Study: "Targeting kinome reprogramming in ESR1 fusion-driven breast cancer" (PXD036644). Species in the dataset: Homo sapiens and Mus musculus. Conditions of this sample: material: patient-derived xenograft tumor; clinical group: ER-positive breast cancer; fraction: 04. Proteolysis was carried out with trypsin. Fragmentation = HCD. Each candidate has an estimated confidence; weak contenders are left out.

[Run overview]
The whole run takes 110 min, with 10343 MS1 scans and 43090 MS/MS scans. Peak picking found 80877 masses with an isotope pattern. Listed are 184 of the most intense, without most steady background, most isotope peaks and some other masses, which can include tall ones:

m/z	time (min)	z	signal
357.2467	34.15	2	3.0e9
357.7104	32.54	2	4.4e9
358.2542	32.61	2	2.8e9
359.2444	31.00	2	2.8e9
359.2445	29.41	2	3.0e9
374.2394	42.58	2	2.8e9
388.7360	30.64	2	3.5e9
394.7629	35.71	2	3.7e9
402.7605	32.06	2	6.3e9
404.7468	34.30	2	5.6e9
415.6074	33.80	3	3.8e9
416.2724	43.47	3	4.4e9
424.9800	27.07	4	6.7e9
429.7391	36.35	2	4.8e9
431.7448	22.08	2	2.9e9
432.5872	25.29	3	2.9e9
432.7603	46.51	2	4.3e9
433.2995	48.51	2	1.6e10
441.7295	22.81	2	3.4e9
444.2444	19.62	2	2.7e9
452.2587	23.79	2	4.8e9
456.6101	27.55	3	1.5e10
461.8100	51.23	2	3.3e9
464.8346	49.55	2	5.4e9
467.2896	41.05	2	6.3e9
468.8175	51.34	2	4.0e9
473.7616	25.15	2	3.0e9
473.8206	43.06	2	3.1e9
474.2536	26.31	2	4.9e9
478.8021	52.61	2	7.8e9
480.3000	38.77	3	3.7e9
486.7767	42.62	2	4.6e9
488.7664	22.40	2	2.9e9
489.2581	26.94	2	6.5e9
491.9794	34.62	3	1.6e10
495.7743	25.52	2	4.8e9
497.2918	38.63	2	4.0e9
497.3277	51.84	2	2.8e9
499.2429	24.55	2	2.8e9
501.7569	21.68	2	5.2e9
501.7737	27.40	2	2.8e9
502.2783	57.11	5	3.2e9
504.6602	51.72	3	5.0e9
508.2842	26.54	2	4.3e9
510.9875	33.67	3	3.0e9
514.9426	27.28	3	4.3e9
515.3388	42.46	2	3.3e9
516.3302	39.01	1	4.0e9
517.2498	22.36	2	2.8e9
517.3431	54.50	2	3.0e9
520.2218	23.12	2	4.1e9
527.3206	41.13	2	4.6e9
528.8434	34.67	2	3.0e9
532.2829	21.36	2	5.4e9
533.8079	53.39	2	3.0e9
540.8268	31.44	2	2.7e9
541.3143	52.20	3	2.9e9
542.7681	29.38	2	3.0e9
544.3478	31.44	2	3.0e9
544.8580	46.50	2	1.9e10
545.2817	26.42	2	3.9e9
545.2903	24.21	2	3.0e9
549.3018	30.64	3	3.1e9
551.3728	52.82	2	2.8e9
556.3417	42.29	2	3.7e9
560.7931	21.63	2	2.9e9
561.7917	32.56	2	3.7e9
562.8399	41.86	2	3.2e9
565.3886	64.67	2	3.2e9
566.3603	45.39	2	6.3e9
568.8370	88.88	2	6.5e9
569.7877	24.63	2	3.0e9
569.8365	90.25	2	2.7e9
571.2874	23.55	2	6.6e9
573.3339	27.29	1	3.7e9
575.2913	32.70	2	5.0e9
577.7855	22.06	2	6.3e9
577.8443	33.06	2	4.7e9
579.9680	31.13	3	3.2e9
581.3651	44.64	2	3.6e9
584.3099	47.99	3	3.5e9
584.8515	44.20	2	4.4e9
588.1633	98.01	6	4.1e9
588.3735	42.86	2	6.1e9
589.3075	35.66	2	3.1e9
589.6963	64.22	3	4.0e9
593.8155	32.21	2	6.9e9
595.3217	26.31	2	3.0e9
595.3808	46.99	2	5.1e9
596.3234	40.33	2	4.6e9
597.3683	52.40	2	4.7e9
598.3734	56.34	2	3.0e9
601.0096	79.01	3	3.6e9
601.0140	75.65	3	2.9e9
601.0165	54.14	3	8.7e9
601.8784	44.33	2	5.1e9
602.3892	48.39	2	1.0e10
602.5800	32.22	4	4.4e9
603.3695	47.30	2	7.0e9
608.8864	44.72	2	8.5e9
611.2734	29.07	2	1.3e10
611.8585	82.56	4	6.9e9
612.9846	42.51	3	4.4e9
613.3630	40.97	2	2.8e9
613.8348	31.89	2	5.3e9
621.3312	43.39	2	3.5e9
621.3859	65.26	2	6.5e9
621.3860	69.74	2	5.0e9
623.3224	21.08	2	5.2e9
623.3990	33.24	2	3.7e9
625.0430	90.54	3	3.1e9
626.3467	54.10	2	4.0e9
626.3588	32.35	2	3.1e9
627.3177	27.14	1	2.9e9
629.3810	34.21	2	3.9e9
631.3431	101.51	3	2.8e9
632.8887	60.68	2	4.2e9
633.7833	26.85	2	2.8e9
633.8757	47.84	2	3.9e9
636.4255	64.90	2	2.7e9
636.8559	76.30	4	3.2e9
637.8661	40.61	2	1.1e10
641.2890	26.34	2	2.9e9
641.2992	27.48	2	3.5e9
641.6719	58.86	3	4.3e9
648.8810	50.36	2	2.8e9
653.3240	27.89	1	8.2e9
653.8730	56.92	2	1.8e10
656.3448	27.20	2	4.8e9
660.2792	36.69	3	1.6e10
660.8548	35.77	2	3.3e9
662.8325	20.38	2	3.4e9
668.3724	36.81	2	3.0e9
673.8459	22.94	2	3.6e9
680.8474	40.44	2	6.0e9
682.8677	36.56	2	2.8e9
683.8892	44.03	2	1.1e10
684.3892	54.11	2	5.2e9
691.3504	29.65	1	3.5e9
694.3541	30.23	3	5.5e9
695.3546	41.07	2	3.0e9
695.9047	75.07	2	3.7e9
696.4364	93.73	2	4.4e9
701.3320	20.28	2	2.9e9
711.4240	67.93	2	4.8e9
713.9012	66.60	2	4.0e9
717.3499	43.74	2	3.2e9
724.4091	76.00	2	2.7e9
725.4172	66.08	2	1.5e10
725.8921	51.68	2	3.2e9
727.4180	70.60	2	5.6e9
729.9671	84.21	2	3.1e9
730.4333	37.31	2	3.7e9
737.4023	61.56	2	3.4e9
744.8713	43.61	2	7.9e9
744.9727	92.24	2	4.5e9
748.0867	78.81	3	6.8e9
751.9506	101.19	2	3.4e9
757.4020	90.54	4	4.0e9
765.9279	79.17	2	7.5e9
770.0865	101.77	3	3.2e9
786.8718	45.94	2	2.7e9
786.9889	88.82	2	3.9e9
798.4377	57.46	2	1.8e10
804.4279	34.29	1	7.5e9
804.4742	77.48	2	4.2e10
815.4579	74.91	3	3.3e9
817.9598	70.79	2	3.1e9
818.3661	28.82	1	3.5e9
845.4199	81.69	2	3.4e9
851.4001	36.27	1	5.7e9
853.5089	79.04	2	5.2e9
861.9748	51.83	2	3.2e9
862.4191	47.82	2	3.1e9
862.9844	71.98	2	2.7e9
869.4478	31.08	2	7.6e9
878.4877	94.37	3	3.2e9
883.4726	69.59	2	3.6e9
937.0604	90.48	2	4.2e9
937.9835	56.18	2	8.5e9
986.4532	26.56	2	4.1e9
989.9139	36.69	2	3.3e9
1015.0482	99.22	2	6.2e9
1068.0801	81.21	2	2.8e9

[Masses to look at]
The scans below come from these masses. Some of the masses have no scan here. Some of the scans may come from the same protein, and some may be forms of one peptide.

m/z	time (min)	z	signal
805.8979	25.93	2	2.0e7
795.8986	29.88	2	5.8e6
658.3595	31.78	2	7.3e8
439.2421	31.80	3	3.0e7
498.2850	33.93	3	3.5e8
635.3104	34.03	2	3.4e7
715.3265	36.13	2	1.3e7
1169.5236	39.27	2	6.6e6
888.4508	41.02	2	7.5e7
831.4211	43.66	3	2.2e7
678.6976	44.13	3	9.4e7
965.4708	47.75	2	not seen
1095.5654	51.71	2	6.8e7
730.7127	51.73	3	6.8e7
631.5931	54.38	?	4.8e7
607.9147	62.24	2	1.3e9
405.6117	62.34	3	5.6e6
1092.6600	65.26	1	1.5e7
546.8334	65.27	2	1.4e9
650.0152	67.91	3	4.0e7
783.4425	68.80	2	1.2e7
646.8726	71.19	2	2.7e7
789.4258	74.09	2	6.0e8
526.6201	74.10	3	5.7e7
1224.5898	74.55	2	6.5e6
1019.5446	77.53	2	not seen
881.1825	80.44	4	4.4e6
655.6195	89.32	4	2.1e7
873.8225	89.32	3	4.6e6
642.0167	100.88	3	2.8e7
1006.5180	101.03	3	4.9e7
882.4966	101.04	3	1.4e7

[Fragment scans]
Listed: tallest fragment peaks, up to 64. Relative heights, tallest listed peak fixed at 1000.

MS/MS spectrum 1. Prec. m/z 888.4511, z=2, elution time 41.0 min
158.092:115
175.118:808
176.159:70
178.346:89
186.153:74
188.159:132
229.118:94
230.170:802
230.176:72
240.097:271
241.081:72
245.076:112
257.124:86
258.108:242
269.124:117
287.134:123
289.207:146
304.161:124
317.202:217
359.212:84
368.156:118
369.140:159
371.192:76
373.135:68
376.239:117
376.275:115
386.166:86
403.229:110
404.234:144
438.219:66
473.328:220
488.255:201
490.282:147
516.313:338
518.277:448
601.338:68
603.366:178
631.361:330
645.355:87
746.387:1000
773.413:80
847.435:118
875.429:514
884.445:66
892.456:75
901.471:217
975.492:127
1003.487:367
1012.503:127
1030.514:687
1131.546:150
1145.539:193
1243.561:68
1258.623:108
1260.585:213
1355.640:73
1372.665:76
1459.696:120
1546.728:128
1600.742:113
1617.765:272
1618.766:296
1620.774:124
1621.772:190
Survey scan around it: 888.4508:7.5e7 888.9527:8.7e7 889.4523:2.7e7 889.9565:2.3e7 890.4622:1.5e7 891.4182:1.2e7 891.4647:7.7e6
Interpreted peaks: 175.118 [y1 +R], 304.161 [y2 +E], 403.229 [y3 +V], 516.313 [y4 +L], 645.355 [y5 +E], 773.413 [y6 +Q], 901.471 [y7 +Q], 1030.514 [y8 +E], 1145.539 [y9 +D], 1258.623 [y10 +L], 1372.665 [y11 +N], 1459.696 [y12 +S], 317.202 [b1 +[TMT6plex]-S], 404.234 [b2 +S], 518.277 [b3 +N], 631.361 [b4 +L], 746.387 [b5 +D], 875.429 [b6 +E], 1003.487 [b7 +Q], 1131.546 [b8 +Q], 1260.585 [b9 +E], 158.092 [y1-NH3], 287.134 [y2-NH3], 884.445 [y7-NH3], 1012.503 [y8-H2O], 1243.561 [b9-NH3], 289.207 [a1], 376.239 [a2], 490.282 [a3], 603.366 [a4], 847.435 [a6], 975.492 [a7], 229.118 [internal LD], 240.097 [internal EQ-H2O], 245.076 [internal DE], 257.124 [internal QQ], 258.108 [internal EQ], 368.156 [internal EQQ-H2O], 371.192 [internal QEL], 373.135 [internal DEQ], 386.166 [internal EQQ], 230.170 [cleaved tag]
First choice: [TMT6plex]-SSNLDEQQELVER (high, 99%)
From: Receptor-type tyrosine-protein phosphatase C (Ptprc, P06800, Mus musculus)

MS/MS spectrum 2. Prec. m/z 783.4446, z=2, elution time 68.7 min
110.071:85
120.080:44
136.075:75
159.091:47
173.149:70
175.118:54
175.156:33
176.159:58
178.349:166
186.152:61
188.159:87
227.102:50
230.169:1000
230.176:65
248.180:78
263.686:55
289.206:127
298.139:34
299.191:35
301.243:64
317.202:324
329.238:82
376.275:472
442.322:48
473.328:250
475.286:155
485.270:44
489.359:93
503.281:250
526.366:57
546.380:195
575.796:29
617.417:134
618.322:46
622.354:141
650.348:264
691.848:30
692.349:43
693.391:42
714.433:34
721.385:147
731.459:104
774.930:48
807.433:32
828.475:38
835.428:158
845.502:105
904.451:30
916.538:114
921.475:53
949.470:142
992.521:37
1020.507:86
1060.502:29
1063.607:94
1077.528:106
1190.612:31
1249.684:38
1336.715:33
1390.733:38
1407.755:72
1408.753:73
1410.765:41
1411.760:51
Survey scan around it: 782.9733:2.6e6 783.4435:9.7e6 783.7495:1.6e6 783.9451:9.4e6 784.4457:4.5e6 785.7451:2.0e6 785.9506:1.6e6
Interpreted peaks: 376.275 [y1 +K[TMT6plex]], 489.359 [y2 +L], 546.380 [y3 +G], 617.417 [y4 +A], 731.459 [y5 +N], 845.502 [y6 +N], 916.538 [y7 +A], 1063.607 [y8 +F], 1249.684 [y9 +W], 317.202 [b1 +[TMT6plex]-S], 503.281 [b2 +W], 650.348 [b3 +F], 721.385 [b4 +A], 835.428 [b5 +N], 949.470 [b6 +N], 1020.507 [b7 +A], 1077.528 [b8 +G], 1190.612 [b9 +L], 714.433 [y5-NH3], 828.475 [y6-NH3], 485.270 [b2-H2O], 1060.502 [b8-NH3], 289.206 [a1], 475.286 [a2], 622.354 [a3], 693.391 [a4], 807.433 [a5], 921.475 [a6], 774.930 [precursor-NH3++], 120.080 [immonium F], 159.091 [immonium W], 230.169 [cleaved tag]
First choice: [TMT6plex]-SWFANNAGLK[TMT6plex] (high, 99%)
From: BCAS3 microtubule associated cell migration factor (BCAS3, Q9H6U6, Homo sapiens)

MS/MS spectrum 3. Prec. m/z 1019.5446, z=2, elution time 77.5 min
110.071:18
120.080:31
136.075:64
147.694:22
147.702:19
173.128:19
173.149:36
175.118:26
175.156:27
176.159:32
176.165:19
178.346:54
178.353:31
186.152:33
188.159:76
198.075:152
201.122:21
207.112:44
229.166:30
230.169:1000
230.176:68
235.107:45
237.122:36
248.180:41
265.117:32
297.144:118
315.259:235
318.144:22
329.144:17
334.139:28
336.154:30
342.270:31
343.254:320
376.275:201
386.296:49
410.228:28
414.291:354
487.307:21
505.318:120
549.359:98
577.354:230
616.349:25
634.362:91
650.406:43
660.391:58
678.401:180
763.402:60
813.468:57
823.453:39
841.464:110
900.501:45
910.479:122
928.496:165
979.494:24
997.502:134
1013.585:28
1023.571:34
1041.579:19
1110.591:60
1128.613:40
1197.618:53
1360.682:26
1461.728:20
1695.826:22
Interpreted peaks: 376.275 [y1 +K[TMT6plex]], 505.318 [y2 +E], 634.362 [y3 +E], 763.402 [y4 +E], 997.502 [y6 +SF], 1110.591 [y7 +I], 1197.618 [y8 +S], 1360.682 [y9 +Y], 1461.728 [y10 +T], 1695.826 [y12 +AY], 343.254 [b1 +[TMT6plex]-I], 414.291 [b2 +A], 577.354 [b3 +Y], 678.401 [b4 +T], 841.464 [b5 +Y], 928.496 [b6 +S], 1041.579 [b7 +I], 1128.613 [b8 +S], 487.307 [y2-H2O], 616.349 [y3-H2O], 979.494 [y6-H2O], 660.391 [b4-H2O], 823.453 [b5-H2O], 1023.571 [b7-H2O], 315.259 [a1], 386.296 [a2], 549.359 [a3], 650.406 [a4], 813.468 [a5], 900.501 [a6], 1013.585 [a7], 173.128 [internal SI-CO], 201.122 [internal SI], 207.112 [internal AY-CO], 235.107 [internal AY], 237.122 [internal YT-CO], 265.117 [internal YT], 318.144 [internal AYT-H2O], 336.154 [internal AYT], 120.080 [immonium F], 136.075 [immonium Y], 230.169 [cleaved tag]
First choice: [TMT6plex]-IAYTYSISFEEEK[TMT6plex] (high, 99%)
From: Transmembrane 9 superfamily member 2 (Tm9sf2, P58021, Mus musculus)

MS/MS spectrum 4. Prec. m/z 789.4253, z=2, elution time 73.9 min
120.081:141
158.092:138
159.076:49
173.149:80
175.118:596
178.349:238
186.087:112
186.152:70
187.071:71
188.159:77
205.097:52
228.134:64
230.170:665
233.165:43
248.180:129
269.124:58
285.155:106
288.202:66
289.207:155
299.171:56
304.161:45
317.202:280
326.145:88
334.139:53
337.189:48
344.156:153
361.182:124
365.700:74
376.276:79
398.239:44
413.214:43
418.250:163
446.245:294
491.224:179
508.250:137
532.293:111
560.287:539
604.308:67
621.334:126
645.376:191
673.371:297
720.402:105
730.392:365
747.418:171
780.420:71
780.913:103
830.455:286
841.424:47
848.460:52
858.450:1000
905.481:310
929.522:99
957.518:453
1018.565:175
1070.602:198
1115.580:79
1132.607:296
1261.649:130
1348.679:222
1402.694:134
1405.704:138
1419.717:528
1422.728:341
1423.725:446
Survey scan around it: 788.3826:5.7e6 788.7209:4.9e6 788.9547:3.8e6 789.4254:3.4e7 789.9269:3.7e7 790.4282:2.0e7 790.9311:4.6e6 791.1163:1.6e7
Interpreted peaks: 175.118 [y1 +R], 304.161 [y2 +E], 361.182 [y3 +G], 508.250 [y4 +F], 621.334 [y5 +L], 720.402 [y6 +V], 848.460 [y7 +Q], 905.481 [y8 +G], 1018.565 [y9 +L], 1132.607 [y10 +N], 1261.649 [y11 +E], 317.202 [b1 +[TMT6plex]-S], 446.245 [b2 +E], 560.287 [b3 +N], 673.371 [b4 +L], 730.392 [b5 +G], 858.450 [b6 +Q], 957.518 [b7 +V], 1070.602 [b8 +L], 158.092 [y1-NH3], 344.156 [y3-NH3], 491.224 [y4-NH3], 604.308 [y5-NH3], 830.455 [y7-H2O], 1115.580 [y10-NH3], 841.424 [b6-NH3], 289.207 [a1], 418.250 [a2], 532.293 [a3], 645.376 [a4], 929.522 [a7], 780.420 [precursor-H2O++], 780.913 [precursor-NH3++], 159.076 [internal GE-CO], 186.087 [internal GQ], 187.071 [internal GE], 205.097 [internal FG], 228.134 [internal NL], 285.155 [internal NLG], 299.171 [internal LGQ], 334.139 [internal FGE], 398.239 [internal LGQV], 413.214 [internal NLGQ], 120.081 [immonium F], 230.170 [cleaved tag]
First choice: [TMT6plex]-SENLGQVLFGER (high, 99%)
From: Transmembrane 9 superfamily member 2 (Tm9sf2, P58021, Mus musculus)

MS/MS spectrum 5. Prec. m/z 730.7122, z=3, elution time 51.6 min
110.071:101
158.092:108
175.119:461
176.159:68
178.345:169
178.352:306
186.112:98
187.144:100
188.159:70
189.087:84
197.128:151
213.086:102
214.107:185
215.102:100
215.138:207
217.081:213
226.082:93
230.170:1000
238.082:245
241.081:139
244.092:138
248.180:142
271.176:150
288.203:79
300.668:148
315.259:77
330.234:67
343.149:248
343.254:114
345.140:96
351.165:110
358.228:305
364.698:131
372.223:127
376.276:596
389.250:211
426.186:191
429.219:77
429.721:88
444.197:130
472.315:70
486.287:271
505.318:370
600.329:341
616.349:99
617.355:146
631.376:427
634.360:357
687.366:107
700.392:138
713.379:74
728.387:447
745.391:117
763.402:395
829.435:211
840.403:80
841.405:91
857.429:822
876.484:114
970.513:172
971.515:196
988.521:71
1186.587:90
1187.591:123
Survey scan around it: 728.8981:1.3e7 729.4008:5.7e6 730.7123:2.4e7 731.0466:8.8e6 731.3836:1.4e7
Interpreted peaks: 376.276 [y1 +K[TMT6plex]], 505.318 [y2 +E], 634.360 [y3 +E], 763.402 [y4 +E], 876.484 [y5 +L], 358.228 [b1 +[TMT6plex]-Q], 486.287 [b2 +Q], 600.329 [b3 +N], 728.387 [b4 +Q], 857.429 [b5 +E], 970.513 [b6 +I], 1186.587 [b8 +TD], 616.349 [y3-H2O], 745.391 [y4-H2O], 840.403 [b5-NH3], 330.234 [a1], 700.392 [a4], 829.435 [a5], 345.140 [internal TDQ], 230.170 [cleaved tag], 971.515 [b6 iso1], 1187.591 [b8 iso1]
First choice: [TMT6plex]-QQNQEITDQLEEEK[TMT6plex] (high, 99%)
From: Golgin subfamily A member 2 (GOLGA2, Q08379, Homo sapiens)

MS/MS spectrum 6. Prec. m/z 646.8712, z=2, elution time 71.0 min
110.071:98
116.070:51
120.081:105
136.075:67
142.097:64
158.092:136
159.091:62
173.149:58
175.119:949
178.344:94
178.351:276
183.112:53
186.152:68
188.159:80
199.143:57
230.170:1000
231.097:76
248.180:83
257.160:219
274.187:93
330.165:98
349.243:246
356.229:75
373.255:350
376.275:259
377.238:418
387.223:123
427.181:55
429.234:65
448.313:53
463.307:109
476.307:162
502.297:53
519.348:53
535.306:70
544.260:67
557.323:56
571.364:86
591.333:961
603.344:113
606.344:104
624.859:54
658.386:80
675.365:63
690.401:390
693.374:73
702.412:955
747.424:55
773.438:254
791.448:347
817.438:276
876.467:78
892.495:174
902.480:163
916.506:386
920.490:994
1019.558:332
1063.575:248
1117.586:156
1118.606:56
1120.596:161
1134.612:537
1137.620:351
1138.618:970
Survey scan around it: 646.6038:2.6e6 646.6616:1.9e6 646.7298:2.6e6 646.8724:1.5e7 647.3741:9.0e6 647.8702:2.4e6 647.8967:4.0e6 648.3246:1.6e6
Interpreted peaks: 175.119 [y1 +R], 274.187 [y2 +V], 373.255 [y3 +V], 502.297 [y4 +E], 603.344 [y5 +T], 702.412 [y6 +V], 817.438 [y7 +D], 916.506 [y8 +V], 377.238 [b1 +[TMT6plex]-F], 476.307 [b2 +V], 591.333 [b3 +D], 690.401 [b4 +V], 791.448 [b5 +T], 920.490 [b6 +E], 1019.558 [b7 +V], 158.092 [y1-NH3], 257.160 [y2-NH3], 356.229 [y3-NH3], 773.438 [b5-H2O], 902.480 [b6-H2O], 349.243 [a1], 448.313 [a2], 892.495 [a6], 199.143 [internal VV], 231.097 [internal TE], 330.165 [internal VTE], 429.234 [internal VTEV], 120.081 [immonium F], 230.170 [cleaved tag]
First choice: [TMT6plex]-FVDVTEVVR (high, 99%)
From: Glutathione hydrolase 1 proenzyme (GGT1, P19440, Homo sapiens) (or a close relative)

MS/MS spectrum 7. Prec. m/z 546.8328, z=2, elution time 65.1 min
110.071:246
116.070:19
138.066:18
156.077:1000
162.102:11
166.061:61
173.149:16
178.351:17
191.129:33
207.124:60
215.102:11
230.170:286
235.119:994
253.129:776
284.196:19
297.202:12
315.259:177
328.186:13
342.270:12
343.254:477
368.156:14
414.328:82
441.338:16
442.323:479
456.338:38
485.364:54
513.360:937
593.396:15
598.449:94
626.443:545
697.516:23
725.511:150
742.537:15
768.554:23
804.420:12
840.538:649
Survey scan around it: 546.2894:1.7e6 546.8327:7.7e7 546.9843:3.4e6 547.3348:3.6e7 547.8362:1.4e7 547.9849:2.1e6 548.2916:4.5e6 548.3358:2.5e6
Interpreted peaks: 156.077 [y1 +H], 253.129 [y2 +P], 368.156 [y3 +D], 343.254 [b1 +[TMT6plex]-L], 442.323 [b2 +V], 513.360 [b3 +A], 626.443 [b4 +I], 725.511 [b5 +V], 840.538 [b6 +D], 138.066 [y1-H2O], 235.119 [y2-H2O], 315.259 [a1], 414.328 [a2], 485.364 [a3], 598.449 [a4], 697.516 [a5], 215.102 [internal VD], 284.196 [internal VAI], 328.186 [internal IVD], 110.071 [immonium H], 230.170 [cleaved tag]
First choice: [TMT6plex]-LVAIVDPH (high, 99%)
From: Neutral alpha-glucosidase AB (GANAB, Q14697, Homo sapiens)

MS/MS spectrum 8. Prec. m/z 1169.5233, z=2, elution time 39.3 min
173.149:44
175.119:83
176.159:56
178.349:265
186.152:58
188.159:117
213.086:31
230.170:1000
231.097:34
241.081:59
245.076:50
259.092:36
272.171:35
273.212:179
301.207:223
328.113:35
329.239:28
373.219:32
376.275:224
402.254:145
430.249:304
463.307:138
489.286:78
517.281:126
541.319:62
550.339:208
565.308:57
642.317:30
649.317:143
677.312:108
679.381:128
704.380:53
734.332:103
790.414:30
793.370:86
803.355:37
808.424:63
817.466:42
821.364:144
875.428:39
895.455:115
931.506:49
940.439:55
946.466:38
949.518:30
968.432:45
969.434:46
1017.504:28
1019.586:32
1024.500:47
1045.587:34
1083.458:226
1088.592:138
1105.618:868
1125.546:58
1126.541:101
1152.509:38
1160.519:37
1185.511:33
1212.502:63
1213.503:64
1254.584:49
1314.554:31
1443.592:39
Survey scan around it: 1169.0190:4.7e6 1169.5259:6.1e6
Interpreted peaks: 376.275 [y1 +K[TMT6plex]], 463.307 [y2 +S], 550.339 [y3 +S], 679.381 [y4 +E], 808.424 [y5 +E], 895.455 [y6 +S], 1024.500 [y7 +E], 1125.546 [y8 +T], 1254.584 [y9 +E], 301.207 [b1 +[TMT6plex]-A], 430.249 [b2 +E], 517.281 [b3 +S], 677.312 [b4 +C[Carbamidomethyl]], 734.332 [b5 +G], 821.364 [b6 +S], 968.432 [b7 +F], 1083.458 [b8 +D], 1212.502 [b9 +E], 790.414 [y5-H2O], 803.355 [b6-H2O], 273.212 [a1], 402.254 [a2], 489.286 [a3], 649.317 [a4], 793.370 [a6], 940.439 [a7], 1160.519 [precursor-NH3++], 213.086 [internal ET-H2O], 231.097 [internal ET], 241.081 [internal EE-H2O], 245.076 [internal DE], 259.092 [internal EE], 230.170 [cleaved tag], 969.434 [b7 iso1], 1126.541 [y8 iso1], 1213.503 [b9 iso1]
First choice: [TMT6plex]-AESC[Carbamidomethyl]GSFDETESEESSK[TMT6plex] at M+1 (high, 99%)
From: Sorting nexin-24 (SNX24, Q9Y343, Homo sapiens)

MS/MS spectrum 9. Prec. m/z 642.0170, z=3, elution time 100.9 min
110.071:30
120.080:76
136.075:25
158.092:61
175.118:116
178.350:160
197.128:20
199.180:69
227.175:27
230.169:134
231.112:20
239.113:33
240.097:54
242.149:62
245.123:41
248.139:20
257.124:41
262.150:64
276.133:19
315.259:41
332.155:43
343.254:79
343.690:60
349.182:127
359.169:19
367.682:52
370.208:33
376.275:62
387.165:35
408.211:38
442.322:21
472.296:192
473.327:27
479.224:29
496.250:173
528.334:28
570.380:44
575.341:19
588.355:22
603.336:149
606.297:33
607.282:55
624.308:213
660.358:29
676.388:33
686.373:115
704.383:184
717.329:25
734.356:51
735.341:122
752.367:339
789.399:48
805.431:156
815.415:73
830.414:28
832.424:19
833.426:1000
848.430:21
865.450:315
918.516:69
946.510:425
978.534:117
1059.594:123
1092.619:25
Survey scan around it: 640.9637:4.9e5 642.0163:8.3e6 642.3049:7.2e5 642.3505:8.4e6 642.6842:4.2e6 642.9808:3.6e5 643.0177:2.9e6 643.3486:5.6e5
Interpreted peaks: 175.118 [y1 +R], 262.150 [y2 +S], 349.182 [y3 +S], 496.250 [y4 +F], 624.308 [y5 +Q], 752.367 [y6 +Q], 865.450 [y7 +L], 978.534 [y8 +L], 343.254 [b1 +[TMT6plex]-L], 472.296 [b2 +E], 603.336 [b3 +M], 704.383 [b4 +T], 833.426 [b5 +E], 946.510 [b6 +L], 1059.594 [b7 +L], 158.092 [y1-NH3], 245.123 [y2-NH3], 332.155 [y3-NH3], 479.224 [y4-NH3], 606.297 [y5-H2O], 607.282 [y5-NH3], 734.356 [y6-H2O], 735.341 [y6-NH3], 367.682 [y6-H2O++], 848.430 [y7-NH3], 686.373 [b4-H2O], 815.415 [b5-H2O], 315.259 [a1], 575.341 [a3], 676.388 [a4], 805.431 [a5], 918.516 [a6], 199.180 [internal LL-CO], 227.175 [internal LL], 242.149 [internal LQ], 248.139 [internal QF-CO], 257.124 [internal QQ], 276.133 [internal QF], 370.208 [internal LQQ], 120.080 [immonium F], 230.169 [cleaved tag]
First choice: [TMT6plex]-LEMTELLLQQFSSR (high, 99%)
From: Golgin subfamily A member 2 (GOLGA2, Q08379, Homo sapiens)

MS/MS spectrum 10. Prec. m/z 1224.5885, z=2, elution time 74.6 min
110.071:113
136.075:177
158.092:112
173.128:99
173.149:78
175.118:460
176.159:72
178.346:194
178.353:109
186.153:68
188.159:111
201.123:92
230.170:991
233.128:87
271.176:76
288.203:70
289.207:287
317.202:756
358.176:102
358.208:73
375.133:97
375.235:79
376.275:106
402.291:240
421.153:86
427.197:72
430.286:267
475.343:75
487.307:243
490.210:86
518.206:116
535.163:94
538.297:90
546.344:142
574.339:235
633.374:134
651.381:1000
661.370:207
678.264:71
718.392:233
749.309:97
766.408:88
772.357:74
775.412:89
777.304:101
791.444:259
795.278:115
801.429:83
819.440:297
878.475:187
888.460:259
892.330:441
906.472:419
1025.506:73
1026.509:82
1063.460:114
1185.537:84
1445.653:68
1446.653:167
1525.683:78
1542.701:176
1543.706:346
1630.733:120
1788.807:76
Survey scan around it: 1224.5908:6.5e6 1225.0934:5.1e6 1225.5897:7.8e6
Interpreted peaks: 175.118 [y1 +R], 288.203 [y2 +L], 375.235 [y3 +S], 538.297 [y4 +Y], 651.381 [y5 +L], 766.408 [y6 +D], 1025.506 [y8 +C[Carbamidomethyl]V], 1185.537 [y9 +C[Carbamidomethyl]], 1445.653 [y11 +PY], 1542.701 [y12 +P], 317.202 [b1 +[TMT6plex]-S], 430.286 [b2 +I], 487.307 [b3 +G], 574.339 [b4 +S], 661.370 [b5 +S], 718.392 [b6 +G], 819.440 [b7 +T], 906.472 [b8 +S], 158.092 [y1-NH3], 271.176 [y2-NH3], 358.208 [y3-NH3], 633.374 [y5-H2O], 1525.683 [y12-NH3], 801.429 [b7-H2O], 888.460 [b8-H2O], 289.207 [a1], 402.291 [a2], 546.344 [a4], 791.444 [a7], 878.475 [a8], 173.128 [internal SL-CO], 201.123 [internal SL], 358.176 [internal PPY], 375.133 [internal C[Carbamidomethyl]VD], 421.153 [internal PYC[Carbamidomethyl]], 518.206 [internal PPYC[Carbamidomethyl]], 535.163 [internal C[Carbamidomethyl]C[Carbamidomethyl]VD], 777.304 [internal PPYC[Carbamidomethyl]C[Carbamidomethyl]V], 795.278 [internal PYC[Carbamidomethyl]C[Carbamidomethyl]VD], 136.075 [immonium Y], 230.170 [cleaved tag], 1026.509 [y8 iso1]
First choice: [TMT6plex]-SIGSSGTSPPYC[Carbamidomethyl]C[Carbamidomethyl]VDLYSLR (high, 99%)
From: BCAS3 microtubule associated cell migration factor (BCAS3, Q9H6U6, Homo sapiens)

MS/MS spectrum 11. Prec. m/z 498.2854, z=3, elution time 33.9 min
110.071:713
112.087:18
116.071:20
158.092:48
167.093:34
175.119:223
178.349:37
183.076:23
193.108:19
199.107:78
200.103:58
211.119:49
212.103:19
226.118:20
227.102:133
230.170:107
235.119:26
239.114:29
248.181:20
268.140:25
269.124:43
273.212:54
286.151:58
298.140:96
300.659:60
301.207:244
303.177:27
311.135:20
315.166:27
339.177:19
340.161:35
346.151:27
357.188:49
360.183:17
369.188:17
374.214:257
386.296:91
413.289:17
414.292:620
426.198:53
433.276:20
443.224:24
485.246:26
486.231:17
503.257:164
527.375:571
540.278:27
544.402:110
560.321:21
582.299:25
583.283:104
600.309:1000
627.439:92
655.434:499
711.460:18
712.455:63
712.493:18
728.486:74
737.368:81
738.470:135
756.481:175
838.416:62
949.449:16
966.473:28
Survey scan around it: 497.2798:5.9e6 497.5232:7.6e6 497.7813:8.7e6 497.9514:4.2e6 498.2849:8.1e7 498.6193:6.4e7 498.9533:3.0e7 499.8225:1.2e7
Interpreted peaks: 175.119 [y1 +R], 303.177 [y2 +Q], 374.214 [y3 +A], 503.257 [y4 +E], 600.309 [y5 +P], 300.659 [y5++], 737.368 [y6 +H], 369.188 [y6++], 838.416 [y7 +T], 966.473 [y8 +Q], 540.278 [y9++ +L], 301.207 [b1 +[TMT6plex]-A], 414.292 [b2 +L], 527.375 [b3 +L], 655.434 [b4 +Q], 756.481 [b5 +T], 560.321 [b8++ +HPE], 158.092 [y1-NH3], 286.151 [y2-NH3], 357.188 [y3-NH3], 485.246 [y4-H2O], 486.231 [y4-NH3], 582.299 [y5-H2O], 583.283 [y5-NH3], 360.183 [y6-H2O++], 949.449 [y8-NH3], 738.470 [b5-H2O], 273.212 [a1], 386.296 [a2], 627.439 [a4], 728.486 [a5], 199.107 [internal PE-CO], 200.103 [internal AQ], 211.119 [internal TH-CO], 227.102 [internal PE], 235.119 [internal HP], 239.114 [internal TH], 298.140 [internal PEA], 426.198 [internal PEAQ], 110.071 [immonium H], 112.087 [immonium R-NH3], 230.170 [cleaved tag]
First choice: [TMT6plex]-ALLQTHPEAQR (high, 99%)
From: FLYWCH family member 2 (FLYWCH2, Q96CP2, Homo sapiens)

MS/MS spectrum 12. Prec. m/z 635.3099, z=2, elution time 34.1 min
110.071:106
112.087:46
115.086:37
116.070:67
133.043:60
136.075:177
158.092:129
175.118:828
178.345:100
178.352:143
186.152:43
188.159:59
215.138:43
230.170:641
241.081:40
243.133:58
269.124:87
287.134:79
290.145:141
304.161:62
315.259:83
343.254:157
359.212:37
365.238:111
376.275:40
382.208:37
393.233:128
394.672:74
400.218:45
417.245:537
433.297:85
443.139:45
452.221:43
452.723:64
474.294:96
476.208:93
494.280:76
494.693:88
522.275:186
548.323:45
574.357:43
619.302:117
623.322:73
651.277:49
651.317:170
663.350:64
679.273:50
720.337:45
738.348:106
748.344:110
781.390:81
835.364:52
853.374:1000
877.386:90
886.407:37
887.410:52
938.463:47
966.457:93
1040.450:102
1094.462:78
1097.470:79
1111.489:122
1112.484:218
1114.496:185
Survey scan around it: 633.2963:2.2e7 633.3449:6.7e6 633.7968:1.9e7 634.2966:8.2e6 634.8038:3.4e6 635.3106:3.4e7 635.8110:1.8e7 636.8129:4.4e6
Interpreted peaks: 175.118 [y1 +R], 304.161 [y2 +E], 417.245 [y3 +L], 619.302 [y5 +SD], 748.344 [y6 +E], 877.386 [y7 +E], 393.233 [b1 +[TMT6plex]-Y], 522.275 [b2 +E], 651.317 [b3 +E], 738.348 [b4 +S], 853.374 [b5 +D], 966.457 [b6 +L], 158.092 [y1-NH3], 287.134 [y2-NH3], 400.218 [y3-NH3], 720.337 [b4-H2O], 835.364 [b5-H2O], 365.238 [a1], 494.280 [a2], 623.322 [a3], 938.463 [a6], 215.138 [internal LE-CO], 243.133 [internal LE], 112.087 [immonium R-NH3], 136.075 [immonium Y], 230.170 [cleaved tag]
First choice: [TMT6plex]-YEESDLER (high, 99%)
From: Sorting nexin-24 (SNX24, Q9Y343, Homo sapiens)

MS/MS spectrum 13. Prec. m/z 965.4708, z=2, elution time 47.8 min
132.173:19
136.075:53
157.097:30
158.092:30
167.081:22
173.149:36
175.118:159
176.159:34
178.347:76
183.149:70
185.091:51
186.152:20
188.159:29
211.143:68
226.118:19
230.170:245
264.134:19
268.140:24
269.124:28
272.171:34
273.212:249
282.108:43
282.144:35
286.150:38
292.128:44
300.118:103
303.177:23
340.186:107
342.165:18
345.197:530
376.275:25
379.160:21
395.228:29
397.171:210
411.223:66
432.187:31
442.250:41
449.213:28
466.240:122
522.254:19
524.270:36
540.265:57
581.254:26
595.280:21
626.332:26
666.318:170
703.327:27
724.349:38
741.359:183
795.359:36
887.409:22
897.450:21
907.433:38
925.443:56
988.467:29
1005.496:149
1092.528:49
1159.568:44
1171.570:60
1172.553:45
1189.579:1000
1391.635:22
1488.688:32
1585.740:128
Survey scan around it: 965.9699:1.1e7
Interpreted peaks: 175.118 [y1 +R], 303.177 [y2 +Q], 466.240 [y3 +Y], 595.280 [y4 +E], 666.318 [y5 +A], 795.359 [y6 +E], 1005.496 [y8 +PL], 1092.528 [y9 +S], 1189.579 [y10 +P], 1391.635 [y12 +SD], 1488.688 [y13 +P], 1585.740 [y14 +P], 345.197 [b1 +[TMT6plex]-D], 442.250 [b2 +P], 626.332 [b4 +PS], 741.359 [b5 +D], 925.443 [b7 +PS], 158.092 [y1-NH3], 286.150 [y2-NH3], 449.213 [y3-NH3], 988.467 [y8-NH3], 1171.570 [y10-H2O], 1172.553 [y10-NH3], 907.433 [b7-H2O], 897.450 [a7], 157.097 [internal PS-CO], 167.081 [internal PS-H2O], 183.149 [internal PL-CO], 185.091 [internal PS], 211.143 [internal PL], 264.134 [internal YQ-CO], 282.108 [internal PSD-H2O], 282.144 [internal PPS], 292.128 [internal YQ], 300.118 [internal PSD], 340.186 [internal PLE], 395.228 [internal PSPL], 397.171 [internal PPSD], 411.223 [internal PLEA], 524.270 [internal PSPLE], 540.265 [internal PLEAE], 581.254 [internal PPSDPS], 703.327 [internal PLEAEY], 136.075 [immonium Y], 230.170 [cleaved tag]
First choice: [TMT6plex]-DPPSDPSPLEAEYQR (high, 99%)
From: Receptor-type tyrosine-protein phosphatase C (Ptprc, P06800, Mus musculus)

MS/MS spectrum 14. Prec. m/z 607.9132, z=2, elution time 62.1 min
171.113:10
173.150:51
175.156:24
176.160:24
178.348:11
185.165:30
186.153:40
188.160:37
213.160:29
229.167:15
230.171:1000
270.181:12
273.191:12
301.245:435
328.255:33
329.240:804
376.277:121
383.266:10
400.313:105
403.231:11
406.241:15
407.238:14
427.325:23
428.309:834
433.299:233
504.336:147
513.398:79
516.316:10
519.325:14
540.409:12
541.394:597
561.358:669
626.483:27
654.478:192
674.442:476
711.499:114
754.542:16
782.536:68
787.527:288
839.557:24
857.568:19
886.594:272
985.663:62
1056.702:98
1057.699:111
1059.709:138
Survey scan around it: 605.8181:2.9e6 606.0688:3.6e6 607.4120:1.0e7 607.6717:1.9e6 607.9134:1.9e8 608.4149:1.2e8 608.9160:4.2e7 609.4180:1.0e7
Interpreted peaks: 376.277 [y1 +K[TMT6plex]], 433.299 [y2 +G], 504.336 [y3 +A], 561.358 [y4 +G], 674.442 [y5 +I], 787.527 [y6 +I], 886.594 [y7 +V], 329.240 [b1 +[TMT6plex]-V], 428.309 [b2 +V], 541.394 [b3 +I], 654.478 [b4 +I], 711.499 [b5 +G], 782.536 [b6 +A], 839.557 [b7 +G], 301.245 [a1], 400.313 [a2], 513.398 [a3], 626.483 [a4], 754.542 [a6], 171.113 [internal IG], 185.165 [internal VI-CO], 213.160 [internal VI], 383.266 [internal VIIG], 230.171 [cleaved tag]
First choice: [TMT6plex]-VVIIGAGK[TMT6plex] (high, 99%)
From: Neutral alpha-glucosidase AB (GANAB, Q14697, Homo sapiens)

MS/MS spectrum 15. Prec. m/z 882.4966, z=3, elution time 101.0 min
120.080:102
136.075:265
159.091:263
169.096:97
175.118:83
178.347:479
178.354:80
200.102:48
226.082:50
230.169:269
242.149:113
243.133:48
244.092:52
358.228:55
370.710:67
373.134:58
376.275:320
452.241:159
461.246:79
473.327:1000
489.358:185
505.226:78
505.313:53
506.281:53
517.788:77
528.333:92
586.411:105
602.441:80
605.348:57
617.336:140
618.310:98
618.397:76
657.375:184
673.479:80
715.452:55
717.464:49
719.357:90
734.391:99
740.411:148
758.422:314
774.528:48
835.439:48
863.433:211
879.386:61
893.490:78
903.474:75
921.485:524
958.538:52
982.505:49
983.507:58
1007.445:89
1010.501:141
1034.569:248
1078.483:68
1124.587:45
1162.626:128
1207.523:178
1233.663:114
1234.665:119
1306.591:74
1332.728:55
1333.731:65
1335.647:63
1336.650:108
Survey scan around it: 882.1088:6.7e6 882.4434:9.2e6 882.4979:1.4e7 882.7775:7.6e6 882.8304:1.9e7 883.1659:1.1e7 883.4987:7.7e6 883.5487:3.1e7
Interpreted peaks: 376.275 [y1 +K[TMT6plex]], 473.327 [y2 +P], 586.411 [y3 +L], 715.452 [y4 +E], 958.538 [y6 +NE], 358.228 [b1 +[TMT6plex]-Q], 528.333 [b3 +GL], 657.375 [b4 +E], 758.422 [b5 +T], 921.485 [b6 +Y], 1034.569 [b7 +L], 1162.626 [b8 +Q], 1233.663 [b9 +A], 1332.728 [b10 +V], 740.411 [b5-H2O], 903.474 [b6-H2O], 893.490 [a6], 200.102 [internal QA], 226.082 [internal EN-H2O], 242.149 [internal LQ], 243.133 [internal LE], 244.092 [internal EN], 373.134 [internal ENE], 136.075 [immonium Y], 230.169 [cleaved tag], 1234.665 [b9 iso1], 1333.731 [b10 iso1]
First choice: [TMT6plex]-QGLETYLQAVILENEELPK[TMT6plex] (high, 99%)
From: Sorting nexin-24 (SNX24, Q9Y343, Homo sapiens)

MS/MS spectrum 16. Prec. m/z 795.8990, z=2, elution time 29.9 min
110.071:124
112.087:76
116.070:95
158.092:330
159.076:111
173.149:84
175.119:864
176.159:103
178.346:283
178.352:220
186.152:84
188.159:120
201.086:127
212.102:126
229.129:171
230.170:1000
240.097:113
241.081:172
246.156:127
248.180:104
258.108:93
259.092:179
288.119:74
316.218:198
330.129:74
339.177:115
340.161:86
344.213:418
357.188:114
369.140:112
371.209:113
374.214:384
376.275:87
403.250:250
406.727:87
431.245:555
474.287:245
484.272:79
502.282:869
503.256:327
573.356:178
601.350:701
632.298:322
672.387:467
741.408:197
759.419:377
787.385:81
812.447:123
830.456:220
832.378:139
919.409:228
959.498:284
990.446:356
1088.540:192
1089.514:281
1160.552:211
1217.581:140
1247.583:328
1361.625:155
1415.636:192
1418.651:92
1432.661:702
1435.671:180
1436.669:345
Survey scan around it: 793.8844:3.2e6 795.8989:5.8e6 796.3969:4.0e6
Interpreted peaks: 175.119 [y1 +R], 246.156 [y2 +A], 374.214 [y3 +Q], 503.256 [y4 +E], 632.298 [y5 +E], 832.378 [y7 +AE], 919.409 [y8 +S], 990.446 [y9 +A], 1089.514 [y10 +V], 1160.552 [y11 +A], 1247.583 [y12 +S], 344.213 [b1 +[TMT6plex]-N], 431.245 [b2 +S], 502.282 [b3 +A], 601.350 [b4 +V], 672.387 [b5 +A], 759.419 [b6 +S], 830.456 [b7 +A], 959.498 [b8 +E], 1088.540 [b9 +E], 1217.581 [b10 +E], 158.092 [y1-NH3], 229.129 [y2-NH3], 357.188 [y3-NH3], 484.272 [b3-H2O], 741.408 [b6-H2O], 812.447 [b7-H2O], 316.218 [a1], 403.250 [a2], 474.287 [a3], 573.356 [a4], 787.385 [precursor-NH3++], 159.076 [internal SA], 201.086 [internal AE], 240.097 [internal EQ-H2O], 241.081 [internal EE-H2O], 258.108 [internal EQ], 259.092 [internal EE], 288.119 [internal SAE], 330.129 [internal AEE], 112.087 [immonium R-NH3], 230.170 [cleaved tag]
First choice: [TMT6plex]-NSAVASAEEEQAR (high, 99%)
From: Golgin subfamily A member 2 (GOLGA2, Q08379, Homo sapiens) (or a close relative)

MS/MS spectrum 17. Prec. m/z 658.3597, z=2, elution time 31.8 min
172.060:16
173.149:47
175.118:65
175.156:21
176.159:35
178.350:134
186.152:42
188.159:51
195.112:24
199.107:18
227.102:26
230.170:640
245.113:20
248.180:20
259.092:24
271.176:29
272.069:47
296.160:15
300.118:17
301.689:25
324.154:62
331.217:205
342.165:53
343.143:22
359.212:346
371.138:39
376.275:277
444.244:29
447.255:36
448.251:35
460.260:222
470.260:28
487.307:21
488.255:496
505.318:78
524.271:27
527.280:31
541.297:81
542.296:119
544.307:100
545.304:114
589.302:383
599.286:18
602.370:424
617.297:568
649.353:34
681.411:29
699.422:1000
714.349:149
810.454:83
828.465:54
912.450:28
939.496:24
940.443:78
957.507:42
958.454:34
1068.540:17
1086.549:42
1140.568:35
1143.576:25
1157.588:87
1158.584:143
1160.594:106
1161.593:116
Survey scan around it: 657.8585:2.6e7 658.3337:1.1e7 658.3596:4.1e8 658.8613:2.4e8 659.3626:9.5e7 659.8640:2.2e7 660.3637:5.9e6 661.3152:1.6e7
Interpreted peaks: 376.275 [y1 +K[TMT6plex]], 505.318 [y2 +E], 602.370 [y3 +P], 699.422 [y4 +P], 828.465 [y5 +E], 957.507 [y6 +E], 359.212 [b1 +[TMT6plex]-E], 488.255 [b2 +E], 617.297 [b3 +E], 714.349 [b4 +P], 940.443 [b6 +PE], 487.307 [y2-H2O], 681.411 [y4-H2O], 810.454 [y5-H2O], 939.496 [y6-H2O], 599.286 [b3-H2O], 331.217 [a1], 460.260 [a2], 589.302 [a3], 912.450 [a6], 649.353 [precursor-H2O++], 195.112 [internal PP], 199.107 [internal EP-CO], 227.102 [internal EP], 259.092 [internal EE], 324.154 [internal EPP], 230.170 [cleaved tag]
First choice: [TMT6plex]-EEEPPEK[TMT6plex] (high, 99%)
From: SAP domain-containing ribonucleoprotein (SARNP, P82979, Homo sapiens)

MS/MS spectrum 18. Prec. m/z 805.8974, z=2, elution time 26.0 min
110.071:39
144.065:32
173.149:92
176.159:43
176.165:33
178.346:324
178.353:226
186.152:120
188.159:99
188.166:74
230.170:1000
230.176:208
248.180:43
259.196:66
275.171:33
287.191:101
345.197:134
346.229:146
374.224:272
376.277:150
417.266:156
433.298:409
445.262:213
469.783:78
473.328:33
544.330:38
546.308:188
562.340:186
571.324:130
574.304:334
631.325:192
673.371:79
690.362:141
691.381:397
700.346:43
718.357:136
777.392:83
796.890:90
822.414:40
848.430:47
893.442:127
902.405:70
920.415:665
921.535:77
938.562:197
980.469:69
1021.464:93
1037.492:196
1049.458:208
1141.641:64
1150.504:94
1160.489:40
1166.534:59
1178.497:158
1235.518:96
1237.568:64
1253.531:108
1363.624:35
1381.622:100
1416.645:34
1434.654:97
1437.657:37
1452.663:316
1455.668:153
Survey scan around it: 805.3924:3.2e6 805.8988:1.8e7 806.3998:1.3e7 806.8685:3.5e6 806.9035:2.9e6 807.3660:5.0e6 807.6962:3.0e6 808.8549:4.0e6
Interpreted peaks: 376.277 [y1 +K[TMT6plex]], 433.298 [y2 +G], 562.340 [y3 +E], 691.381 [y4 +E], 893.442 [y6 +SD], 980.469 [y7 +S], 1037.492 [y8 +G], 1166.534 [y9 +E], 1237.568 [y10 +A], 287.191 [b1 +[TMT6plex]-G], 374.224 [b2 +S], 445.262 [b3 +A], 574.304 [b4 +E], 631.325 [b5 +G], 718.357 [b6 +S], 920.415 [b8 +SD], 1049.458 [b9 +E], 1178.497 [b10 +E], 1235.518 [b11 +G], 544.330 [y3-H2O], 673.371 [y4-H2O], 700.346 [b6-H2O], 902.405 [b8-H2O], 1160.489 [b10-H2O], 259.196 [a1], 346.229 [a2], 417.266 [a3], 546.308 [a4], 690.362 [a6], 1021.464 [a9], 1150.504 [a10], 796.890 [precursor-H2O++], 230.170 [cleaved tag]
First choice: [TMT6plex]-GSAEGSSDEEGK[TMT6plex] (high, 99%)
From: Hepatoma-derived growth factor (Hdgf, P51859, Mus musculus)

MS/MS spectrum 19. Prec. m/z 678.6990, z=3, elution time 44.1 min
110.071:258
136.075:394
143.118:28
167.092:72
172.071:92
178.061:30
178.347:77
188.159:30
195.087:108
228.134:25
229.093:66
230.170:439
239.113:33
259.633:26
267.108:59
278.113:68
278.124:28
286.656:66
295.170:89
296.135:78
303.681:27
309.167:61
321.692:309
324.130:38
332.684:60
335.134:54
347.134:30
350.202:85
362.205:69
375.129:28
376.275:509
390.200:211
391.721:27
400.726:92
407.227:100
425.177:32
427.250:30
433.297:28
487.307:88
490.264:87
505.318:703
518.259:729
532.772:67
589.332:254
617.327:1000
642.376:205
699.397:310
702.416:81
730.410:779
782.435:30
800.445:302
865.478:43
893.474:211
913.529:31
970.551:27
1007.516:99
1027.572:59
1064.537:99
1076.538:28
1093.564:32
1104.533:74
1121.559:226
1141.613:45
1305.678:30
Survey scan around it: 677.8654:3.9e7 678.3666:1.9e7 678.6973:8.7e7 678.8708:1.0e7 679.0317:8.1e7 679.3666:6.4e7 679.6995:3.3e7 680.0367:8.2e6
Interpreted peaks: 376.275 [y1 +K[TMT6plex]], 505.318 [y2 +E], 642.376 [y3 +H], 321.692 [y3++], 699.397 [y4 +G], 350.202 [y4++], 800.445 [y5 +T], 400.726 [y5++], 913.529 [y6 +I], 970.551 [y7 +G], 1027.572 [y8 +G], 1141.613 [y9 +N], 390.200 [b1 +[TMT6plex]-C[Carbamidomethyl]], 518.259 [b2 +Q], 617.327 [b3 +V], 730.410 [b4 +I], 893.474 [b5 +Y], 1007.516 [b6 +N], 1064.537 [b7 +G], 1121.559 [b8 +G], 487.307 [y2-H2O], 782.435 [y5-H2O], 391.721 [y5-H2O++], 1104.533 [b8-NH3], 362.205 [a1], 490.264 [a2], 589.332 [a3], 702.416 [a4], 865.478 [a5], 1093.564 [a8], 167.092 [internal GH-CO], 172.071 [internal NG], 195.087 [internal GH], 228.134 [internal QV], 229.093 [internal NGG], 239.113 [internal HE-CO], 267.108 [internal HE], 278.113 [internal YN], 278.124 [internal TGH-H2O], 296.135 [internal TGH], 324.130 [internal GHE], 335.134 [internal YNG], 425.177 [internal TGHE], 110.071 [immonium H], 136.075 [immonium Y], 230.170 [cleaved tag]
First choice: [TMT6plex]-C[Carbamidomethyl]QVIYNGGITGHEK[TMT6plex] (high, 99%)
From: Arsenite methyltransferase (AS3MT, Q9HBK9, Homo sapiens)

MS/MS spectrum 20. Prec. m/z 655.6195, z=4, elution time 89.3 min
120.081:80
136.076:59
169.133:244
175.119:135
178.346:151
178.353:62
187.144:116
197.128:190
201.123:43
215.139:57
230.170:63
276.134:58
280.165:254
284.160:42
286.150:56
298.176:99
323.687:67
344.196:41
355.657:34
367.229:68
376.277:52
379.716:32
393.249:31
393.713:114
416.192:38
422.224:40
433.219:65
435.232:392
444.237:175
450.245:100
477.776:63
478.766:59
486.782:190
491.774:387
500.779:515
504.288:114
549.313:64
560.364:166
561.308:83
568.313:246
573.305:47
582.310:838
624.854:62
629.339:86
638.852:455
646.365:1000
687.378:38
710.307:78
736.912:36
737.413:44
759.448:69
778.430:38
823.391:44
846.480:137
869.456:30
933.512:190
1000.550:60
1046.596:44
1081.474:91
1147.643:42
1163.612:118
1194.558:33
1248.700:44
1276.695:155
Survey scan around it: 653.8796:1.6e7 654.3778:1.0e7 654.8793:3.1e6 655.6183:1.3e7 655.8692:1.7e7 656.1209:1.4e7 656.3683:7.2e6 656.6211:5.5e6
Interpreted peaks: 175.119 [y1 +R], 450.245 [y3 +FQ], 549.313 [y4 +V], 646.365 [y5 +P], 323.687 [y5++], 759.448 [y6 +I], 846.480 [y7 +S], 933.512 [y8 +S], 1046.596 [y9 +L], 1147.643 [y10 +T], 367.229 [b1 +[TMT6plex]-H], 504.288 [b2 +H], 561.308 [b3 +G], 393.713 [b5++ +PQ], 444.237 [b6++ +T], 1000.550 [b7 +L], 500.779 [b7++], 1163.612 [b8 +Y], 582.310 [b8++], 1276.695 [b9 +L], 638.852 [b9++], 687.378 [b10++ +P], 736.912 [b11++ +V], 286.150 [y2-NH3], 433.219 [y3-NH3], 629.339 [y5-NH3], 869.456 [b6-H2O], 435.232 [b6-H2O++], 491.774 [b7-H2O++], 573.305 [b8-H2O++], 778.430 [b12-H2O++], 1248.700 [a9], 169.133 [internal PV-CO], 187.144 [internal TL-CO], 197.128 [internal PV], 201.123 [internal VT], 215.139 [internal TL], 276.134 [internal FQ], 280.165 [internal PVT-H2O], 298.176 [internal PVT], 344.196 [internal PVF], 120.081 [immonium F], 136.076 [immonium Y], 230.170 [cleaved tag], 737.413 [b11++ iso1]
First choice: [TMT6plex]-HHGPQTLYLPVTLSSIPVFQR (high, 99%)
From: Neutral alpha-glucosidase AB (GANAB, Q14697, Homo sapiens)

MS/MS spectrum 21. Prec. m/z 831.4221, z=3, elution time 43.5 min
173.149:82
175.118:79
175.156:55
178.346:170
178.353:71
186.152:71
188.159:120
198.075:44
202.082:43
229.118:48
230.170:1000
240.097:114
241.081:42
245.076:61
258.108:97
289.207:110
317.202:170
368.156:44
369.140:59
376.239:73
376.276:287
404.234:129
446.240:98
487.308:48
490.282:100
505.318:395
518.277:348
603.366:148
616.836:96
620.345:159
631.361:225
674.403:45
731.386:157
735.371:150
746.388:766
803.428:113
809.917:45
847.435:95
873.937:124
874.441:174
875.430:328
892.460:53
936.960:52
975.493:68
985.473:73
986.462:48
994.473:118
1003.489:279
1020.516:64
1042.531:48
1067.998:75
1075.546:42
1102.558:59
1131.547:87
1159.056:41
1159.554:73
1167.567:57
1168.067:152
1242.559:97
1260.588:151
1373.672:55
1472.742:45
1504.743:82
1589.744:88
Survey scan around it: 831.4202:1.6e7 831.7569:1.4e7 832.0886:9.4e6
Relative to scan 1, this peptide measures about 716.36 Da heavier. Shared peaks include scan 1's b2, b3, b4, b5, b6, b7, b8 and b9. Shifted by that mass: scan 1's y2 to 1020.516 (y6 here).
Interpreted peaks: 376.276 [y1 +K[TMT6plex]], 505.318 [y2 +E], 620.345 [y3 +D], 735.371 [y4 +D], 446.240 [y5++ +R], 1020.516 [y6 +E], 616.836 [y8++ +LV], 873.937 [y12++], 317.202 [b1 +[TMT6plex]-S], 404.234 [b2 +S], 518.277 [b3 +N], 631.361 [b4 +L], 746.388 [b5 +D], 875.430 [b6 +E], 1003.489 [b7 +Q], 1131.547 [b8 +Q], 1260.588 [b9 +E], 1373.672 [b10 +L], 1472.742 [b11 +V], 936.960 [b14++ +ERD], 994.473 [b15++ +D], 487.308 [y2-H2O], 874.441 [y5-NH3], 1102.558 [y7-NH3], 985.473 [b7-H2O], 986.462 [b7-NH3], 289.207 [a1], 376.239 [a2], 490.282 [a3], 603.366 [a4], 847.435 [a6], 975.493 [a7], 202.082 [internal SN], 229.118 [internal LD], 240.097 [internal EQ-H2O], 245.076 [internal DE], 258.108 [internal EQ], 230.170 [cleaved tag]
First choice: [TMT6plex]-SSNLDEQQELVERDDEK[TMT6plex] (high, 99%)
From: Receptor-type tyrosine-protein phosphatase C (Ptprc, P06800, Mus musculus)

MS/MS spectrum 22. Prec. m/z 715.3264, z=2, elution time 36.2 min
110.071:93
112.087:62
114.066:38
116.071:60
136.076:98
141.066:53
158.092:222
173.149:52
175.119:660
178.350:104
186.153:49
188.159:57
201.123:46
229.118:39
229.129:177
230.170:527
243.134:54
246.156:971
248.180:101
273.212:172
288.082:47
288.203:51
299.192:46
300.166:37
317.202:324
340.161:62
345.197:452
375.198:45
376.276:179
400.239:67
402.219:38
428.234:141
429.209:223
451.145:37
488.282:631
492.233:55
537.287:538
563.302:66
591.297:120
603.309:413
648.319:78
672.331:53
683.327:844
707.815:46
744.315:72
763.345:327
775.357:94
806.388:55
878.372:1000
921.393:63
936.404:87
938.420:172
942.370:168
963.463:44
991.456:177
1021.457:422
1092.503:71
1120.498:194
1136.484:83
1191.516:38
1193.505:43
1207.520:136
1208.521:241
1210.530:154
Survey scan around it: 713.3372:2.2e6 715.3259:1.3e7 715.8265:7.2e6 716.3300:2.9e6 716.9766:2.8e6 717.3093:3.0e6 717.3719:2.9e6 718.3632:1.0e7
Interpreted peaks: 175.119 [y1 +R], 246.156 [y2 +A], 375.198 [y3 +E], 488.282 [y4 +L], 603.309 [y5 +D], 775.357 [y7 +GD], 938.420 [y8 +Y], 345.197 [b1 +[TMT6plex]-D], 492.233 [b2 +M[Oxidation]], 942.370 [b6], 158.092 [y1-NH3], 229.129 [y2-NH3], 921.393 [y8-NH3], 1021.457 [y9-CH4SO], 428.234 [b2-CH4SO], 591.297 [b3-CH4SO], 648.319 [b4-CH4SO], 763.345 [b5-CH4SO], 878.372 [b6-CH4SO], 991.456 [b7-CH4SO], 1120.498 [b8-CH4SO], 317.202 [a1], 683.327 [precursor-CH4SO++], 288.082 [internal GDD], 451.145 [internal YGDD], 112.087 [immonium R-NH3], 136.076 [immonium Y], 230.170 [cleaved tag]
First choice: [TMT6plex]-DM[Oxidation]YGDDLEAR (high, 99%)
From: SNW domain-containing protein 1 (Snw1, Q9CSN1, Mus musculus)

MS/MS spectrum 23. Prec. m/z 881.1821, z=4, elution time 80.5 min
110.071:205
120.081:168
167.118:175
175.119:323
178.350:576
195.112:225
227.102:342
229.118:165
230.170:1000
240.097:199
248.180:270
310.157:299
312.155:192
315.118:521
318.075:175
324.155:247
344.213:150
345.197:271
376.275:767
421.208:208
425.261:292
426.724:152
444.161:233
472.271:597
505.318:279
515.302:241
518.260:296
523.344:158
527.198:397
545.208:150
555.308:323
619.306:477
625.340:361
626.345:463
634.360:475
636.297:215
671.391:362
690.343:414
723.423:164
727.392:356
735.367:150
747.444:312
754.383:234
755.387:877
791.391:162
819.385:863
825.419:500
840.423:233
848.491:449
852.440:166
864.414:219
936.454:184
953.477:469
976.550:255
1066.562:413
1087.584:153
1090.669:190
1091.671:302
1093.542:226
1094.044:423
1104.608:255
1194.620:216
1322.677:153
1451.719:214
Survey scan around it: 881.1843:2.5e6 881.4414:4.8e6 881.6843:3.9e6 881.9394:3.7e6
Interpreted peaks: 175.119 [y1 +R], 425.261 [y3 +HL], 625.340 [y5 +AE], 754.383 [y6 +E], 825.419 [y7 +A], 953.477 [y8 +Q], 1066.562 [y9 +L], 1194.620 [y10 +Q], 1322.677 [y11 +Q], 1451.719 [y12 +E], 840.423 [y14++ +EV], 1093.542 [y20++], 344.213 [b1 +[TMT6plex]-N], 472.271 [b2 +Q], 619.306 [b3 +M[Oxidation]], 690.343 [b4 +A], 819.385 [b5 +E], 936.454 [y8-NH3], 555.308 [b3-CH4SO], 626.345 [b4-CH4SO], 755.387 [b5-CH4SO], 852.440 [b6-CH4SO], 791.391 [a5], 324.155 [internal EPP], 421.208 [internal EPPP], 518.260 [internal PPPPE], 110.071 [immonium H], 230.170 [cleaved tag], 1094.044 [y20++ iso1]
First choice: [TMT6plex]-NQM[Oxidation]AEPPPPEPPAGPSEVEQQLQAEAEHLR (high, 99%)
From: Golgin subfamily A member 2 (GOLGA2, Q08379, Homo sapiens)

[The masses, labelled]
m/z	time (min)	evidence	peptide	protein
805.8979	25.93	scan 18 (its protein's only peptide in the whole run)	[TMT6plex]-GSAEGSSDEEGK[TMT6plex]	Hdgf (rests on one peptide)
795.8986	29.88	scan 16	[TMT6plex]-NSAVASAEEEQAR	GOLGA2 (or a close relative)
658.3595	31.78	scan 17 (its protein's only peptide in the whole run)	[TMT6plex]-EEEPPEK[TMT6plex]	SARNP (rests on one peptide)
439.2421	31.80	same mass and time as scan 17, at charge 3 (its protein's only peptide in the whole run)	[TMT6plex]-EEEPPEK[TMT6plex]	SARNP (rests on one peptide)
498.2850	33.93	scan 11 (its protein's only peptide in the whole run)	[TMT6plex]-ALLQTHPEAQR	FLYWCH2 (rests on one peptide)
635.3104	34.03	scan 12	[TMT6plex]-YEESDLER	SNX24
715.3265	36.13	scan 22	[TMT6plex]-DM[Oxidation]YGDDLEAR	Snw1
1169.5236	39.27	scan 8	[TMT6plex]-AESC[Carbamidomethyl]GSFDETESEESSK[TMT6plex] at M+1	SNX24
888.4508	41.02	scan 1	[TMT6plex]-SSNLDEQQELVER	Ptprc
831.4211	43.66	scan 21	[TMT6plex]-SSNLDEQQELVERDDEK[TMT6plex]	Ptprc
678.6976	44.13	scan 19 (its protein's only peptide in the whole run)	[TMT6plex]-C[Carbamidomethyl]QVIYNGGITGHEK[TMT6plex]	AS3MT (rests on one peptide)
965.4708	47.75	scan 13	[TMT6plex]-DPPSDPSPLEAEYQR	Ptprc
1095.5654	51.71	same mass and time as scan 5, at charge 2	[TMT6plex]-QQNQEITDQLEEEK[TMT6plex]	GOLGA2
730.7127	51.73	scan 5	[TMT6plex]-QQNQEITDQLEEEK[TMT6plex]	GOLGA2
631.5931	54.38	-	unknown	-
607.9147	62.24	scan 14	[TMT6plex]-VVIIGAGK[TMT6plex]	GANAB
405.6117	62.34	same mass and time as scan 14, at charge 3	[TMT6plex]-VVIIGAGK[TMT6plex]	GANAB
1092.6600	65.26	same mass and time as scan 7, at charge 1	[TMT6plex]-LVAIVDPH	GANAB
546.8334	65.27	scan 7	[TMT6plex]-LVAIVDPH	GANAB
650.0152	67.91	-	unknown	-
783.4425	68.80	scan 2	[TMT6plex]-SWFANNAGLK[TMT6plex]	BCAS3
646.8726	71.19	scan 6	[TMT6plex]-FVDVTEVVR	GGT1 (or a close relative)
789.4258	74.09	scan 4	[TMT6plex]-SENLGQVLFGER	Tm9sf2
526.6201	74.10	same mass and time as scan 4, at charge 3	[TMT6plex]-SENLGQVLFGER	Tm9sf2
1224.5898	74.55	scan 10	[TMT6plex]-SIGSSGTSPPYC[Carbamidomethyl]C[Carbamidomethyl]VDLYSLR	BCAS3
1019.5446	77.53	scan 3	[TMT6plex]-IAYTYSISFEEEK[TMT6plex]	Tm9sf2
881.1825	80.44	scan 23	[TMT6plex]-NQM[Oxidation]AEPPPPEPPAGPSEVEQQLQAEAEHLR	GOLGA2
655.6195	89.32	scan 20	[TMT6plex]-HHGPQTLYLPVTLSSIPVFQR	GANAB
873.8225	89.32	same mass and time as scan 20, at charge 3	[TMT6plex]-HHGPQTLYLPVTLSSIPVFQR	GANAB
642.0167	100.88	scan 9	[TMT6plex]-LEMTELLLQQFSSR	GOLGA2
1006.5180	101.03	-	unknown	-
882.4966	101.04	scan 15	[TMT6plex]-QGLETYLQAVILENEELPK[TMT6plex]	SNX24

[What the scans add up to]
- Scans 1, 13 and 21: 3 peptides of Receptor-type tyrosine-protein phosphatase C (Ptprc, P06800, Mus musculus). These scans cover residues 598-614 and 925-939 of its 1293 residues.
- Scans 2 and 10: 2 peptides of BCAS3 microtubule associated cell migration factor (BCAS3, Q9H6U6, Homo sapiens). These scans cover residues 154-173 and 590-599 of its 928 residues.
- Scans 3 and 4: 2 peptides of Transmembrane 9 superfamily member 2 (Tm9sf2, P58021, Mus musculus). These scans cover residues 92-103 and 266-278 of its 662 residues.
- Scans 5, 9, 16 and 23: 4 peptides of Golgin subfamily A member 2 (GOLGA2, Q08379, Homo sapiens). These scans cover residues 189-202, 342-355, 444-473 and 741-753 of its 1002 residues. 1 of the peptides could also come from a close relative.
- Scans 7, 14 and 20: 3 peptides of Neutral alpha-glucosidase AB (GANAB, Q14697, Homo sapiens). These scans cover residues 463-470, 785-805 and 892-899 of its 944 residues.
- Scans 8, 12 and 15: 3 peptides of Sorting nexin-24 (SNX24, Q9Y343, Homo sapiens). These scans cover residues 10-17, 76-94 and 111-127 of its 169 residues.